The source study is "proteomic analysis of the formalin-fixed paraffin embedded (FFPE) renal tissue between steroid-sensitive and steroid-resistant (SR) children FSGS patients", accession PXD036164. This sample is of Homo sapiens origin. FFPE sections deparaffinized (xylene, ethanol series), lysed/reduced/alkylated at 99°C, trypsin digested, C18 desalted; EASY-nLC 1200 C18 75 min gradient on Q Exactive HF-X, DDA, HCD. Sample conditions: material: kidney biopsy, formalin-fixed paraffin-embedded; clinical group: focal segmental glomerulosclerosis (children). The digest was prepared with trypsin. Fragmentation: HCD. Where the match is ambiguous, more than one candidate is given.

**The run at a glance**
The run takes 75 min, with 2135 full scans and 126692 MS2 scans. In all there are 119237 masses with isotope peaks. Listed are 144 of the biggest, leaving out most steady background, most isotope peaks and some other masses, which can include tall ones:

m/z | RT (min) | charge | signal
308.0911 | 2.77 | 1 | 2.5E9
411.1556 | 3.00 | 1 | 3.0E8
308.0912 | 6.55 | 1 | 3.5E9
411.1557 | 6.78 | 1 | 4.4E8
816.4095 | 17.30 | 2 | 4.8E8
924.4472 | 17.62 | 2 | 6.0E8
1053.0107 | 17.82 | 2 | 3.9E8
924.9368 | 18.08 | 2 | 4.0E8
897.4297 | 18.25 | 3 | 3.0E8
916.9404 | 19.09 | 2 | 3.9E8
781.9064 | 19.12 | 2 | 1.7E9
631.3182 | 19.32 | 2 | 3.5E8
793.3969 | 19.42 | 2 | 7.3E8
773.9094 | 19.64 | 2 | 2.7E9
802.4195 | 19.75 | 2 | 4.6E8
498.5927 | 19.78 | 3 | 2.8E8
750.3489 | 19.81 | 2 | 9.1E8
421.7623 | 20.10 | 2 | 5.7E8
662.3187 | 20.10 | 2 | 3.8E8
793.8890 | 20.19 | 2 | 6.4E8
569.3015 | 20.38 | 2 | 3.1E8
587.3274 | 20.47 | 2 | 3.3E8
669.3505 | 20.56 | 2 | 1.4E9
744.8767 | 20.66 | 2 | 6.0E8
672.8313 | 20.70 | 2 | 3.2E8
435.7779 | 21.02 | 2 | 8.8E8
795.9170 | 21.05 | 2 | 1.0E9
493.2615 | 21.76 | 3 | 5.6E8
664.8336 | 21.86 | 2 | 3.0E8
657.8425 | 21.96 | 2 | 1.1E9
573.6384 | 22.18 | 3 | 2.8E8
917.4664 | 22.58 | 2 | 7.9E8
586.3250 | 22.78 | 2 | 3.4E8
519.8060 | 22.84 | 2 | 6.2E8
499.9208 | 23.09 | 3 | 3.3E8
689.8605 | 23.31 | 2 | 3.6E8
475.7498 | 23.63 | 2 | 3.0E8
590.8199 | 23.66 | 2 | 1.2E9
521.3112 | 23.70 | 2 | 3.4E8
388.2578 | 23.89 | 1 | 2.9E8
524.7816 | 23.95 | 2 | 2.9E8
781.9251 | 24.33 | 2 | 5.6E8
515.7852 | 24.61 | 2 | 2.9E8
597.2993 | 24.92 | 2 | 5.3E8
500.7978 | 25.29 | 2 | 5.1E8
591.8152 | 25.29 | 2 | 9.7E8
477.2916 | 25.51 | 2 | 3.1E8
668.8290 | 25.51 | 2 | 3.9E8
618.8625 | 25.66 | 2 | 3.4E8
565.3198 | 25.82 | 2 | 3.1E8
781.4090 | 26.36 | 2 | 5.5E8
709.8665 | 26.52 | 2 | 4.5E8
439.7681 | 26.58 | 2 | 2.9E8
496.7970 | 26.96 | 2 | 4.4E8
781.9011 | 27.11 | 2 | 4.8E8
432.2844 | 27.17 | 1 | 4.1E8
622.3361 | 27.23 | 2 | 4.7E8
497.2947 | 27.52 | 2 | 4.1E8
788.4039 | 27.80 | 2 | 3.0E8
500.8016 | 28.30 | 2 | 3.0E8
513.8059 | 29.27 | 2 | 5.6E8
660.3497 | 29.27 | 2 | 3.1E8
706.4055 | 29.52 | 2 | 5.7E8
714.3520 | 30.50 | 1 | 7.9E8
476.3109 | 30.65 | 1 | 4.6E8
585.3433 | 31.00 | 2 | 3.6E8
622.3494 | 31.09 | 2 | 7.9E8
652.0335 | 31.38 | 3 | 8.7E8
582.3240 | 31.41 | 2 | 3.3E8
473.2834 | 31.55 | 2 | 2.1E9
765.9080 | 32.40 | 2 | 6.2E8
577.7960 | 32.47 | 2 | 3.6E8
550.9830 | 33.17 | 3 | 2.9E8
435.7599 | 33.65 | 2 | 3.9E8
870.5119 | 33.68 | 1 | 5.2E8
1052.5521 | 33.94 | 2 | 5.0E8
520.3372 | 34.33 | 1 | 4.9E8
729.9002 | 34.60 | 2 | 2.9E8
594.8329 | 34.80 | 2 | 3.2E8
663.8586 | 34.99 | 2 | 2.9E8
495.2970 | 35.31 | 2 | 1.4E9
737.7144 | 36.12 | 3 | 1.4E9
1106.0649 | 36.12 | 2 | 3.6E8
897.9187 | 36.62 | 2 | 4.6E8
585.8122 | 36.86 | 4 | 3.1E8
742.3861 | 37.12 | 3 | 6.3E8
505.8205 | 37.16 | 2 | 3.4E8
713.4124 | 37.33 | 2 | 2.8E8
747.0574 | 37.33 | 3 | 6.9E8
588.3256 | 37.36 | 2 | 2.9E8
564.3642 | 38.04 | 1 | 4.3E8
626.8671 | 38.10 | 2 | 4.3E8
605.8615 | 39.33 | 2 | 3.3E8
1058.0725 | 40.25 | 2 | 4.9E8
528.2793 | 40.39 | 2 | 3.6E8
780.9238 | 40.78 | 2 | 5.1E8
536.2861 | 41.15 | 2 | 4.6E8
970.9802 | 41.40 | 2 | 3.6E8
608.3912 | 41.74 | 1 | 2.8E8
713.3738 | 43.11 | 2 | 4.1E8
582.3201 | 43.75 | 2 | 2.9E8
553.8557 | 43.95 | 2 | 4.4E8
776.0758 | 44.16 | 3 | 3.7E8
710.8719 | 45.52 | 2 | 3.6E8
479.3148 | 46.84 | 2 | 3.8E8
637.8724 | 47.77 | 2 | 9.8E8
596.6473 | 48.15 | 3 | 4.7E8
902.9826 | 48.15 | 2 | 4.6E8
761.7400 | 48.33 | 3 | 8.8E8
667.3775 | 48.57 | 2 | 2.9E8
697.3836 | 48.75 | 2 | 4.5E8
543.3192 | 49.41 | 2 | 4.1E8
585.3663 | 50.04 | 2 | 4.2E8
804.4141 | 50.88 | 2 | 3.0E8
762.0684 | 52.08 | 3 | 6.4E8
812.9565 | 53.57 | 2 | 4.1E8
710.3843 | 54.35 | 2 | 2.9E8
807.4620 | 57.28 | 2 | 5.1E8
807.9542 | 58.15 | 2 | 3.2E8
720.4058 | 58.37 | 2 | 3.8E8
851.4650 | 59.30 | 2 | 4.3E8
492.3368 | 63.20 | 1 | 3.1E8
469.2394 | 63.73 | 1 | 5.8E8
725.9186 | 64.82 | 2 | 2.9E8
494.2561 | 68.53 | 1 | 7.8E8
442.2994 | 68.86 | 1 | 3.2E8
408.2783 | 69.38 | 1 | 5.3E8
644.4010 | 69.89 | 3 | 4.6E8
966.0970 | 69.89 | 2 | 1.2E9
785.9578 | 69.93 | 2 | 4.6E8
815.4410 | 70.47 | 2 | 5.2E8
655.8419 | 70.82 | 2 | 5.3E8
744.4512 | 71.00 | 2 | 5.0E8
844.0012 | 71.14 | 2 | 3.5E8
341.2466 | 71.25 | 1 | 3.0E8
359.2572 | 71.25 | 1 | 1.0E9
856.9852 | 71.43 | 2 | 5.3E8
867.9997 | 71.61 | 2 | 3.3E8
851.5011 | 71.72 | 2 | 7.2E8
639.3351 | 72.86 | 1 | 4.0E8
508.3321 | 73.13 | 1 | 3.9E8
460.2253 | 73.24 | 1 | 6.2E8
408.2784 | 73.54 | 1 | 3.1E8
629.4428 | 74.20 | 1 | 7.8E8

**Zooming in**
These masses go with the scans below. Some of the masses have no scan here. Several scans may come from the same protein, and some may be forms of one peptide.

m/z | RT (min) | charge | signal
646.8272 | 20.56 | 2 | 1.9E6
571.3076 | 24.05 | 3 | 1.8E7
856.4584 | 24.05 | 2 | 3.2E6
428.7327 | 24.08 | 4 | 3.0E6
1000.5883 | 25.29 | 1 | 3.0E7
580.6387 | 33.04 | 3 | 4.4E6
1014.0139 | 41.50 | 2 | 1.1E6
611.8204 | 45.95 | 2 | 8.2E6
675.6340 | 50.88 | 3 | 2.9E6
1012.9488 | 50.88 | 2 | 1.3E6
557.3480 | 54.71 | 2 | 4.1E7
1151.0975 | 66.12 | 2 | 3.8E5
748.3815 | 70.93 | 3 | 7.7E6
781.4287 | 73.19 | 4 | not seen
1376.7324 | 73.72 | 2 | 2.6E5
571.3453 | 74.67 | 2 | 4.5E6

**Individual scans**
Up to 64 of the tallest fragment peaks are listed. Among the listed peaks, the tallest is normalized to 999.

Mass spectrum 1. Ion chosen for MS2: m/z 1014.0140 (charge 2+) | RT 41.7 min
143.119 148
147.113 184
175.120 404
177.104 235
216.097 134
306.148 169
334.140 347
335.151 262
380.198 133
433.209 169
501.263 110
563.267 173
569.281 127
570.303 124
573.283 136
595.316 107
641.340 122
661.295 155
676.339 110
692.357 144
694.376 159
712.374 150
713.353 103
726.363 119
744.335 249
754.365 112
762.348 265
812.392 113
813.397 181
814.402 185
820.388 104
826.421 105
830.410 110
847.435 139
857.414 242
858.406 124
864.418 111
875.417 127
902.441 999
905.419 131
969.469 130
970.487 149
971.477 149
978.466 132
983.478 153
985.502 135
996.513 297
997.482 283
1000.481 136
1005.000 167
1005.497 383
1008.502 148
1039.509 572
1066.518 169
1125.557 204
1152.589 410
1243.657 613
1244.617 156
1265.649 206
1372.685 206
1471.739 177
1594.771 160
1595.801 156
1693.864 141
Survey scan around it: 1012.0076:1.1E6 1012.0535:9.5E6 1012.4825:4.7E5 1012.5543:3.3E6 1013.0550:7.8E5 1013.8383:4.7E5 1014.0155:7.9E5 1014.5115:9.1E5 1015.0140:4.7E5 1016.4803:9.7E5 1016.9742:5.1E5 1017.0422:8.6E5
Potential peptides: {"[Carbamidomethyl]-FEVNNTILHPEIVEC[Carbamidomethyl]R": 0.70}
What each peak is: 175.120 (y1), 177.104 (a1), 216.097 (int(NT)), 306.148 (a2), 334.140 (b2), 335.151 (y2), 433.209 (b3), 563.267 (y4), 661.295 (b5), 676.339 (y5), 744.335 (b6-H2O), 762.348 (b6), 847.435 (y14++), 857.414 (b7-H2O), 858.406 (b7-NH3), 875.417 (b7), 902.441 (y7), 970.487 (b8-H2O), 971.477 (b8-NH3), 1005.000 (p-H2O++), 1005.497 (p-NH3++), 1039.509 (y8), 1125.557 (b9), 1152.589 (y9), 1265.649 (y10), 1594.771 (y13), 1693.864 (y14)

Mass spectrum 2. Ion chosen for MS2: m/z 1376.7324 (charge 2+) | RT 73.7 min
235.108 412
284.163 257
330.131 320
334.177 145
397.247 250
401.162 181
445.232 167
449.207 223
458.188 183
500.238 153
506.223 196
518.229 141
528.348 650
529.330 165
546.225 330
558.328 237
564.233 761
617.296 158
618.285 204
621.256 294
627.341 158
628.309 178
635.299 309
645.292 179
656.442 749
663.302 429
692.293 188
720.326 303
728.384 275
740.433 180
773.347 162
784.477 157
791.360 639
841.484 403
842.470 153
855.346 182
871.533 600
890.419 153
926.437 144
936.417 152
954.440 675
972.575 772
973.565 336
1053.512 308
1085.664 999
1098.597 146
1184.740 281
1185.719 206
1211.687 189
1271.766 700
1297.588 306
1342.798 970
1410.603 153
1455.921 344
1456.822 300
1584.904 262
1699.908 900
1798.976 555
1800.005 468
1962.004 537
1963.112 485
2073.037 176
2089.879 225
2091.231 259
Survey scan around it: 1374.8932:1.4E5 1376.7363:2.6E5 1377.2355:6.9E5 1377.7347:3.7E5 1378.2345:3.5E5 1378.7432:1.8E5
Potential peptides: {"YAVDDVQYVDEIASVLTSQKPSVLL": 0.99}
What each peak is: 235.108 (b2), 284.163 (int(PSV)), 330.131 (int(VDD)), 334.177 (b3), 397.247 (int(PSVL)), 449.207 (b4), 458.188 (int(DDVQ)), 528.348 (y5), 546.225 (b5-H2O), 564.233 (b5), 645.292 (b6-H2O), 656.442 (y6), 663.302 (b6), 773.347 (b7-H2O), 791.360 (b7), 841.484 (y16-H2O++), 871.533 (y8), 926.437 (a8), 936.417 (b8-H2O), 954.440 (b8), 972.575 (y9), 1053.512 (b9), 1085.664 (y10), 1184.740 (y11), 1271.766 (y12), 1297.588 (b11), 1342.798 (y13), 1584.904 (y15)

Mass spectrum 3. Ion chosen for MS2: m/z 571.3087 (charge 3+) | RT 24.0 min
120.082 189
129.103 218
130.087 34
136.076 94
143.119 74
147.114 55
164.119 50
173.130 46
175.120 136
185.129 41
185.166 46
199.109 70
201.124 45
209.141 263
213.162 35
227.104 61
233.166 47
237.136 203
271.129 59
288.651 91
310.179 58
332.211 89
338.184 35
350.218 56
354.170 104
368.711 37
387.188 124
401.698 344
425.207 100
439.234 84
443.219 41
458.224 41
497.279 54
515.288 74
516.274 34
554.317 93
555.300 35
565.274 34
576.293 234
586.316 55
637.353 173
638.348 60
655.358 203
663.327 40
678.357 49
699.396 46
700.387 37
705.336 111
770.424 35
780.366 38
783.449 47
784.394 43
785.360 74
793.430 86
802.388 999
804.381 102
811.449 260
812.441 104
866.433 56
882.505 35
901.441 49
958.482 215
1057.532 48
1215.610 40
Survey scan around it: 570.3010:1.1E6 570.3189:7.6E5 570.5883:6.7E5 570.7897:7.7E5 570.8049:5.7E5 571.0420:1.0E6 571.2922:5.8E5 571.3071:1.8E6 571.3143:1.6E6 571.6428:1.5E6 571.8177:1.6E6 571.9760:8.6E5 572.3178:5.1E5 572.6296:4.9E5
Potential peptides: {"HVLFGTVGVPEHTYR": 0.99}
What each peak is: 120.082 (immonium F), 136.076 (immonium Y), 173.130 (int(TV-CO)), 175.120 (y1), 185.166 (int(VL-CO)), 199.109 (int(PE-CO)), 201.124 (int(TV)), 209.141 (a2), 213.162 (int(VL)), 227.104 (int(PE)), 237.136 (b2), 288.651 (y4++), 332.211 (b3-H2O), 338.184 (y2), 350.218 (b3), 368.711 (b7-H2O++), 401.698 (y6++), 439.234 (y3), 497.279 (b4), 554.317 (b5), 576.293 (y4), 637.353 (b6-H2O), 655.358 (b6), 705.336 (y5), 783.449 (a8), 785.360 (y6-NH3), 793.430 (b8-H2O), 802.388 (y6), 811.449 (b8), 901.441 (y7), 958.482 (y8), 1057.532 (y9), 1215.610 (y11)

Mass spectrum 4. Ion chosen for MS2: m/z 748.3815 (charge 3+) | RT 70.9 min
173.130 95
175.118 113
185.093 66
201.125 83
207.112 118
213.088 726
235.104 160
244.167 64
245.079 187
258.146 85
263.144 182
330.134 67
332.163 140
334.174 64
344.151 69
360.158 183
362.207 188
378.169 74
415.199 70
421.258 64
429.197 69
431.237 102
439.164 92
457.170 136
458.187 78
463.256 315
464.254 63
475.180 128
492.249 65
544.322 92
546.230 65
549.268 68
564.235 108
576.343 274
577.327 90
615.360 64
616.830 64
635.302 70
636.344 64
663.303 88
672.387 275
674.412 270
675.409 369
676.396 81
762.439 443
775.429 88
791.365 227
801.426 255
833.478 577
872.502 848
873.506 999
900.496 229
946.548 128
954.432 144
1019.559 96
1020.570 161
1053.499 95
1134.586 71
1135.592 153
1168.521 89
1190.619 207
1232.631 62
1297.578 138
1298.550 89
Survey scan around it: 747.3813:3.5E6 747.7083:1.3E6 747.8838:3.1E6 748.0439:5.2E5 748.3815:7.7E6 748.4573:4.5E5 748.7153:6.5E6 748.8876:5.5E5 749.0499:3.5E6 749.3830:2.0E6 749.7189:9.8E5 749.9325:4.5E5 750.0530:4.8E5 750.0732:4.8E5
Compared with scan 2, the neutral mass is about 509.33 Da lighter. Recurring here: scan 2's b2, b3, b5, b6, b7, b8, b9 and b11. Moved by the same mass: scan 2's y8 to 362.207 (y3 here), y9 to 463.256 (y4 here), y10 to 576.343 (y5 here), y11 to 675.409 (y6 here), y12 to 762.439 (y7 here).
Potential peptides: {"YAVDDVQYVDEIASVLTSQK": 0.99}
What each peak is: 207.112 (a2), 235.104 (b2), 258.146 (y2-NH3), 330.134 (int(VDD)), 334.174 (b3), 362.207 (y3), 378.169 (int(YVD)), 463.256 (y4), 546.230 (b5-H2O), 564.235 (b5), 576.343 (y5), 636.344 (y12-H2O++), 663.303 (b6), 675.409 (y6), 762.439 (y7), 791.365 (b7), 833.478 (y8), 946.548 (y9), 954.432 (b8), 1053.499 (b9), 1168.521 (b10), 1190.619 (y11), 1297.578 (b11)

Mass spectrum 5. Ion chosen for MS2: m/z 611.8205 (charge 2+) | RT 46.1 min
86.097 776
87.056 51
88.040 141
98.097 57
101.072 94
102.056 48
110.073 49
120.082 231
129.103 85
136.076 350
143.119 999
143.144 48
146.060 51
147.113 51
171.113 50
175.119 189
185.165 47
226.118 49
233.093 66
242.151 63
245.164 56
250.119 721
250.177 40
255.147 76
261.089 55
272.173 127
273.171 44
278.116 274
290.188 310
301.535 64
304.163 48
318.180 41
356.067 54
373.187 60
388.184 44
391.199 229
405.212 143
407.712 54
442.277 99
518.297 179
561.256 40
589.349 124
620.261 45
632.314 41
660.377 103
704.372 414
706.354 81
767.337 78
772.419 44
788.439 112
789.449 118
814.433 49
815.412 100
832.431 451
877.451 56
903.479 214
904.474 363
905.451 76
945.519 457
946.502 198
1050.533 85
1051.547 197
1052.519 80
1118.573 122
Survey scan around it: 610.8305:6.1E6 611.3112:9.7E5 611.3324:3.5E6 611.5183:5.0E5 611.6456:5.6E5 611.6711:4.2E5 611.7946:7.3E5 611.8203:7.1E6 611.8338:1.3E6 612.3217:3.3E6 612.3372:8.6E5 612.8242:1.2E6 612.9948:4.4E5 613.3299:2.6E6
Potential peptides: {"NYLQWLTER": 0.99}
What each peak is: 86.097 (immonium L/I), 87.056 (a1), 101.072 (immonium Q), 102.056 (immonium E), 136.076 (immonium Y), 175.119 (y1), 242.151 (int(LQ)), 250.119 (a2), 261.089 (b2-NH3), 278.116 (b2), 304.163 (y2), 373.187 (b3-H2O), 388.184 (y3-NH3), 391.199 (b3), 405.212 (y3), 407.712 (y6-H2O++), 518.297 (y4), 704.372 (y5), 814.433 (y6-H2O), 815.412 (y6-NH3), 832.431 (y6), 945.519 (y7)

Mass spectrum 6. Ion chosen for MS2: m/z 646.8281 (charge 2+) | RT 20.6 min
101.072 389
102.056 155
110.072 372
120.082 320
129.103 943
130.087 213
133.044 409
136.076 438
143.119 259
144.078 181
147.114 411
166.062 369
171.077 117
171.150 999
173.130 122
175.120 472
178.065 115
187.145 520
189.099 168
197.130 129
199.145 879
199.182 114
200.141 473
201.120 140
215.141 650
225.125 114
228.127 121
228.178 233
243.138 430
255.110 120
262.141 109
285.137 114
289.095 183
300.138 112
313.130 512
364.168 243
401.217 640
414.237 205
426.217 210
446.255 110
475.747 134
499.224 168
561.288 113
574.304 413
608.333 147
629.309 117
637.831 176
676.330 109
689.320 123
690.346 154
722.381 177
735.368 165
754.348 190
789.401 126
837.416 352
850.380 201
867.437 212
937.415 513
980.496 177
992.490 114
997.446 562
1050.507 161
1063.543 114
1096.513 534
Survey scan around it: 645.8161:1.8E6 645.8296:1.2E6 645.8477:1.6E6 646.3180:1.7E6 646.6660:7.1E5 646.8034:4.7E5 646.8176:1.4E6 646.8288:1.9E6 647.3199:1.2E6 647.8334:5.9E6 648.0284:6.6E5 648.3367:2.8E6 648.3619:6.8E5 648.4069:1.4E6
Potential peptides: {"[Formyl]-HFILTHDPER": 0.70}
What each peak is: 102.056 (immonium E), 110.072 (immonium H), 120.082 (immonium F), 166.062 (b1), 175.120 (y1), 285.137 (a2), 313.130 (b2), 401.217 (y3), 426.217 (b3), 754.348 (y6), 867.437 (y7)

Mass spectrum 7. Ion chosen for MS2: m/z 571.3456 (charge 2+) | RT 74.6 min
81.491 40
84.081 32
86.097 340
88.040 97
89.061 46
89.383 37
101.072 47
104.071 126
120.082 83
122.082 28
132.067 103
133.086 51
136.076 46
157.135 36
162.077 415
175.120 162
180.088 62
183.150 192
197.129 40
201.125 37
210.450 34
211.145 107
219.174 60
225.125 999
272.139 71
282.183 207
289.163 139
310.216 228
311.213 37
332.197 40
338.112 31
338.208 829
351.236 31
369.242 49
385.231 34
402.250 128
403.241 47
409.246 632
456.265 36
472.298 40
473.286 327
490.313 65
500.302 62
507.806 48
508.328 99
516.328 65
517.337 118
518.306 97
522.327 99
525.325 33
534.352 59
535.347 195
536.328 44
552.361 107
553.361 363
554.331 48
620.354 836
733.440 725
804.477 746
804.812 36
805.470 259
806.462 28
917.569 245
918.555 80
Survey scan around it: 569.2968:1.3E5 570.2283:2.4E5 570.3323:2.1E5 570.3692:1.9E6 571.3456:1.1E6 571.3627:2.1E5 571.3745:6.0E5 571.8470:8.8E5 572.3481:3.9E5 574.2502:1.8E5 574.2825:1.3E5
Potential peptides: {"[Formyl]-VPLALFALNR": 0.90}
What each peak is: 86.097 (immonium L/I), 120.082 (immonium F), 175.120 (y1), 183.150 (int(PL-CO)), 197.129 (a2), 211.145 (int(PL)), 225.125 (b2), 272.139 (y2-NH3), 282.183 (int(PLA)), 289.163 (y2), 310.216 (a3), 332.197 (int(ALF)), 338.208 (b3), 402.250 (y3), 409.246 (b4), 456.265 (y4-NH3), 473.286 (y4), 507.806 (y9++), 522.327 (b5), 620.354 (y5), 733.440 (y6), 804.477 (y7), 917.569 (y8)

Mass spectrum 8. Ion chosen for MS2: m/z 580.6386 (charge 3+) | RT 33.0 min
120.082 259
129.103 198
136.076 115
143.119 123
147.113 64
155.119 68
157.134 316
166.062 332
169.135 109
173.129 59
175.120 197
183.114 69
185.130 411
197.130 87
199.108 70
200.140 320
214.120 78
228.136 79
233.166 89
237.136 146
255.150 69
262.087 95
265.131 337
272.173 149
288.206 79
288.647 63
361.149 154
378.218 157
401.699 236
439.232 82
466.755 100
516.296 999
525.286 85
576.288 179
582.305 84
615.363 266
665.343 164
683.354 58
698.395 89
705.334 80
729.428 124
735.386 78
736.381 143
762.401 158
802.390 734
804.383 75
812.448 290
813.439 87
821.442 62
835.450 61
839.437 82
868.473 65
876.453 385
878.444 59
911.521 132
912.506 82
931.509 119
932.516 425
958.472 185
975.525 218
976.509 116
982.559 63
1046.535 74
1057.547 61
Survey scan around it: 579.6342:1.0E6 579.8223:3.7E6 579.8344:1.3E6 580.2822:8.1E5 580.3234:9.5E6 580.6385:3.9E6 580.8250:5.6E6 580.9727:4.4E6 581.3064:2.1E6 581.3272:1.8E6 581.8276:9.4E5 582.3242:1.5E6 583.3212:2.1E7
Compared with scan 3, this peptide measures about 27.99 Da heavier. Recurring here: scan 3's y3, y4, y4++, y5, y6, y6++, y8 and y9. Shifted by that mass: scan 3's b2 to 265.131, b3 to 378.218, b5 to 582.305, b6 to 683.354, b8 to 839.437.
Potential peptides: {"[Formyl]-HVLFGTVGVPEHTYR": 0.85}
What each peak is: 120.082 (immonium F), 136.076 (immonium Y), 166.062 (b1), 175.120 (y1), 237.136 (a2), 265.131 (b2), 288.647 (y4++), 378.218 (b3), 401.699 (y6++), 439.232 (y3), 525.286 (b4), 576.288 (y4), 582.305 (b5), 665.343 (b6-H2O), 683.354 (b6), 705.334 (y5), 802.390 (y6), 821.442 (b8-H2O), 839.437 (b8), 958.472 (y8), 1057.547 (y9)

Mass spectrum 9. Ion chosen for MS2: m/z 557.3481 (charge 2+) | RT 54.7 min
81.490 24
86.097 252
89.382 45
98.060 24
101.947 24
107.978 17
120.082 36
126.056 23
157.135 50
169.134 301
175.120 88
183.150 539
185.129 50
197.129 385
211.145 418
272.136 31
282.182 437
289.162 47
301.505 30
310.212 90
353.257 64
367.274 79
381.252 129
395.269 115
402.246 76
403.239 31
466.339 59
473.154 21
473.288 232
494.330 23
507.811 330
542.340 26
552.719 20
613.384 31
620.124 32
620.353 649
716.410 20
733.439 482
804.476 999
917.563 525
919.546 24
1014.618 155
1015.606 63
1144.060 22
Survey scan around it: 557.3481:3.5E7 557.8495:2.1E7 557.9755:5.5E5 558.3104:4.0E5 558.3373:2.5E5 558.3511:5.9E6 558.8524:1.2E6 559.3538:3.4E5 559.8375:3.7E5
Relative to scan 7, this peptide measures about 27.99 Da lighter. Recurring here: that scan's y2, y3, y4, y5, y6, y7, y8 and y9++. Moved by the same mass: scan 7's b2 to 197.129, b3 to 310.212, b4 to 381.252, b5 to 494.330.
Potential peptides: {"VPLALFALNR": 0.99}
What each peak is: 86.097 (immonium L/I), 120.082 (immonium F), 157.135 (int(LA-CO)), 169.134 (a2), 175.120 (y1), 183.150 (int(PL-CO)), 185.129 (int(LA)), 197.129 (b2), 211.145 (int(PL)), 272.136 (y2-NH3), 282.182 (int(PLA)), 289.162 (y2), 310.212 (b3), 353.257 (a4), 381.252 (b4), 395.269 (int(PLAL)), 402.246 (y3), 403.239 (int(ALFA)), 466.339 (a5), 473.288 (y4), 494.330 (b5), 507.811 (y9++), 542.340 (int(PLALF)), 620.353 (y5), 716.410 (y6-NH3), 733.439 (y6), 804.476 (y7), 917.563 (y8), 1014.618 (y9)

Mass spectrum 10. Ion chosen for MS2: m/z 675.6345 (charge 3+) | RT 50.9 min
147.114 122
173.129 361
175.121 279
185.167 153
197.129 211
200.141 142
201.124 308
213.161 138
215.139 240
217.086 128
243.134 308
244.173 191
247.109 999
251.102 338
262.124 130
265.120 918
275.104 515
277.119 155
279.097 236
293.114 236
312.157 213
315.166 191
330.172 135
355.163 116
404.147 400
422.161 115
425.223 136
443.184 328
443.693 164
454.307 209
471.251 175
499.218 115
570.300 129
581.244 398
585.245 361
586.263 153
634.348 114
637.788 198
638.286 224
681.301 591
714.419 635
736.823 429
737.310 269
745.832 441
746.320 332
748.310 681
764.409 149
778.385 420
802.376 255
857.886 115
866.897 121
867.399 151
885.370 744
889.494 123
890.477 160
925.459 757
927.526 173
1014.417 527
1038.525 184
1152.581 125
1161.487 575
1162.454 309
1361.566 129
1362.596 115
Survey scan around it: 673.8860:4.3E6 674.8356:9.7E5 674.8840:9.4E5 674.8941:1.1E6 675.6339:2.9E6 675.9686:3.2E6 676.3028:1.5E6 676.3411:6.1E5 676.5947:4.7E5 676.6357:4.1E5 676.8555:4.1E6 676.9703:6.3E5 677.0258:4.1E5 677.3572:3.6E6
Potential peptides: {"EYELESLFEHYC[Carbamidomethyl]YSR": 0.99}
What each peak is: 173.129 (int(SL-CO)), 175.121 (y1), 201.124 (int(SL)), 215.139 (int(EL-CO)), 243.134 (int(EL)), 251.102 (int(YS)), 265.120 (a2), 275.104 (b2-H2O), 277.119 (int(FE)), 293.114 (b2), 404.147 (b3-H2O), 422.161 (b3), 443.184 (y6++), 581.244 (y8++), 585.245 (y4), 637.788 (y9++), 638.286 (y9++ iso1), 681.301 (y10++), 736.823 (y11-H2O++), 737.310 (y11-NH3++), 745.832 (y11++), 748.310 (y5), 802.376 (y12++), 857.886 (y13-H2O++), 866.897 (y13++), 867.399 (y13++ iso1), 885.370 (y6), 1014.417 (y7), 1161.487 (y8)

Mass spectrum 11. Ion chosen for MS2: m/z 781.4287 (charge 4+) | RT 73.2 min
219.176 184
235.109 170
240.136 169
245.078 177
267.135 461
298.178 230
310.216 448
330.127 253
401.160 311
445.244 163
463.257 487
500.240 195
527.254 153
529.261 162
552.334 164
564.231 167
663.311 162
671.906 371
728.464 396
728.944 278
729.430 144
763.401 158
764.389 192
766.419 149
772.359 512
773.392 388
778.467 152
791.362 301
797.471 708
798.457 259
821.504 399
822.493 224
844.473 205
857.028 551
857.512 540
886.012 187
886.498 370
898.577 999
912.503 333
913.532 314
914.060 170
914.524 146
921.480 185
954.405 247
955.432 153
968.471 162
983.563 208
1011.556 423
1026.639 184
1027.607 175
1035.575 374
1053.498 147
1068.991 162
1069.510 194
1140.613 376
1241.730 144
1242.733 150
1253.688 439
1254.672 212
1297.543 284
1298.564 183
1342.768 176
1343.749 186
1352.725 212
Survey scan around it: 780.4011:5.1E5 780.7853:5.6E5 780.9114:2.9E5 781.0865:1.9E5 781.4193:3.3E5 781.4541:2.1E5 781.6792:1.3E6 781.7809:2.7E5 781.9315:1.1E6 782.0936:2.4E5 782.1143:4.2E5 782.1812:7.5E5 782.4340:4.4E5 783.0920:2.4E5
Against scan 2, this peptide measures about 370.24 Da heavier. Shared peaks include scan 2's b2, b5, b6, b7 and b9. Shifted by that mass: scan 2's y5 to 898.577 (y8 here).
Potential peptides: {"YAVDDVQYVDEIASVLTSQKPSVLLTLR": 0.90}
What each peak is: 235.109 (b2), 445.244 (int(TSQK)), 564.231 (b5), 663.311 (b6), 671.906 (y12++), 791.362 (b7), 821.504 (y15++), 857.028 (y16++), 898.577 (y8), 954.405 (b8), 1035.575 (y19++), 1053.498 (b9), 1297.543 (b11)

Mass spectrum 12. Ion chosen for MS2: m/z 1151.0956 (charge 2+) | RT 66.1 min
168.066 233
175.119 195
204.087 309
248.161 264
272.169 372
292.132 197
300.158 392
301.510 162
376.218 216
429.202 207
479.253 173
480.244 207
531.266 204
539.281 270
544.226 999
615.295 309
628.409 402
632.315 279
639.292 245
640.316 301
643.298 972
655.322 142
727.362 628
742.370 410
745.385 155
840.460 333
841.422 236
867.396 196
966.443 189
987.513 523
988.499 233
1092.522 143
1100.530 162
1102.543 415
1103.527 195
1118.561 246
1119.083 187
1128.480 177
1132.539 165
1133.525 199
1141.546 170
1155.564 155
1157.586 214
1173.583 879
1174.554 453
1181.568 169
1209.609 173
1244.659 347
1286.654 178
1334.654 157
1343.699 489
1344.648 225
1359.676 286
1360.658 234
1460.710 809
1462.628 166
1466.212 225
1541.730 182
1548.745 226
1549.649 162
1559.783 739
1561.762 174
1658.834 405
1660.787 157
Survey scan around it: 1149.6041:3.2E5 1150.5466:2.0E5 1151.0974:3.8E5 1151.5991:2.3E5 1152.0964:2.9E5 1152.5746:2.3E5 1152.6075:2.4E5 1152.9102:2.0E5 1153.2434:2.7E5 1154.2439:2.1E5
Potential peptides: {"[Carbamidomethyl]-IEEDVVVTDSGIELLTC[Carbamidomethyl]VPR": 0.70}
What each peak is: 175.119 (y1), 272.169 (y2), 300.158 (b2), 429.202 (b3), 531.266 (y4), 544.226 (b4), 615.295 (y5-NH3), 632.315 (y5), 643.298 (b5), 742.370 (b6), 745.385 (y6), 840.460 (y7-H2O), 841.422 (b7), 987.513 (y8), 1244.659 (y11), 1359.676 (y12), 1460.710 (y13), 1559.783 (y14)

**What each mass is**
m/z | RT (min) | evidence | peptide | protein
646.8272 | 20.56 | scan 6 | [Formyl]-HFILTHDPER (uncertain) | DAO, if the peptide is right
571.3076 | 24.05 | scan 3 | HVLFGTVGVPEHTYR | THY1
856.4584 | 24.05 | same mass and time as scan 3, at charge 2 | HVLFGTVGVPEHTYR | THY1
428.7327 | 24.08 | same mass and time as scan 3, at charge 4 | HVLFGTVGVPEHTYR | THY1
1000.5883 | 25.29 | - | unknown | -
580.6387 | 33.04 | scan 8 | [Formyl]-HVLFGTVGVPEHTYR | THY1
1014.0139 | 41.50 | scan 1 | [Carbamidomethyl]-FEVNNTILHPEIVEC[Carbamidomethyl]R (uncertain) | PEPD, if the peptide is right
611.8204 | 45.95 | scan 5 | NYLQWLTER | DAO
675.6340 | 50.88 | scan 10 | EYELESLFEHYC[Carbamidomethyl]YSR | PEPD
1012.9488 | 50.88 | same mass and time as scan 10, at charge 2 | EYELESLFEHYC[Carbamidomethyl]YSR | PEPD
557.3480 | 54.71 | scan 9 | VPLALFALNR | PEPD
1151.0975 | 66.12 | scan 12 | [Carbamidomethyl]-IEEDVVVTDSGIELLTC[Carbamidomethyl]VPR (uncertain) | PEPD, if the peptide is right
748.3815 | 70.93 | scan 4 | YAVDDVQYVDEIASVLTSQK | PEPD
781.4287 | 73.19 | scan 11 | YAVDDVQYVDEIASVLTSQKPSVLLTLR | PEPD
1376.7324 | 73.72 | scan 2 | YAVDDVQYVDEIASVLTSQKPSVLL | PEPD
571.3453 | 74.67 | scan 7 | [Formyl]-VPLALFALNR | PEPD

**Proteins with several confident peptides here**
- Scans 2, 4, 7, 9, 10 and 11: 5 peptides of Xaa-Pro dipeptidase (PEPD, P12955). These scans cover residues 18-27, 121-148 and 219-233 of its 493 residues. Scans 1 and 12 may belong here too.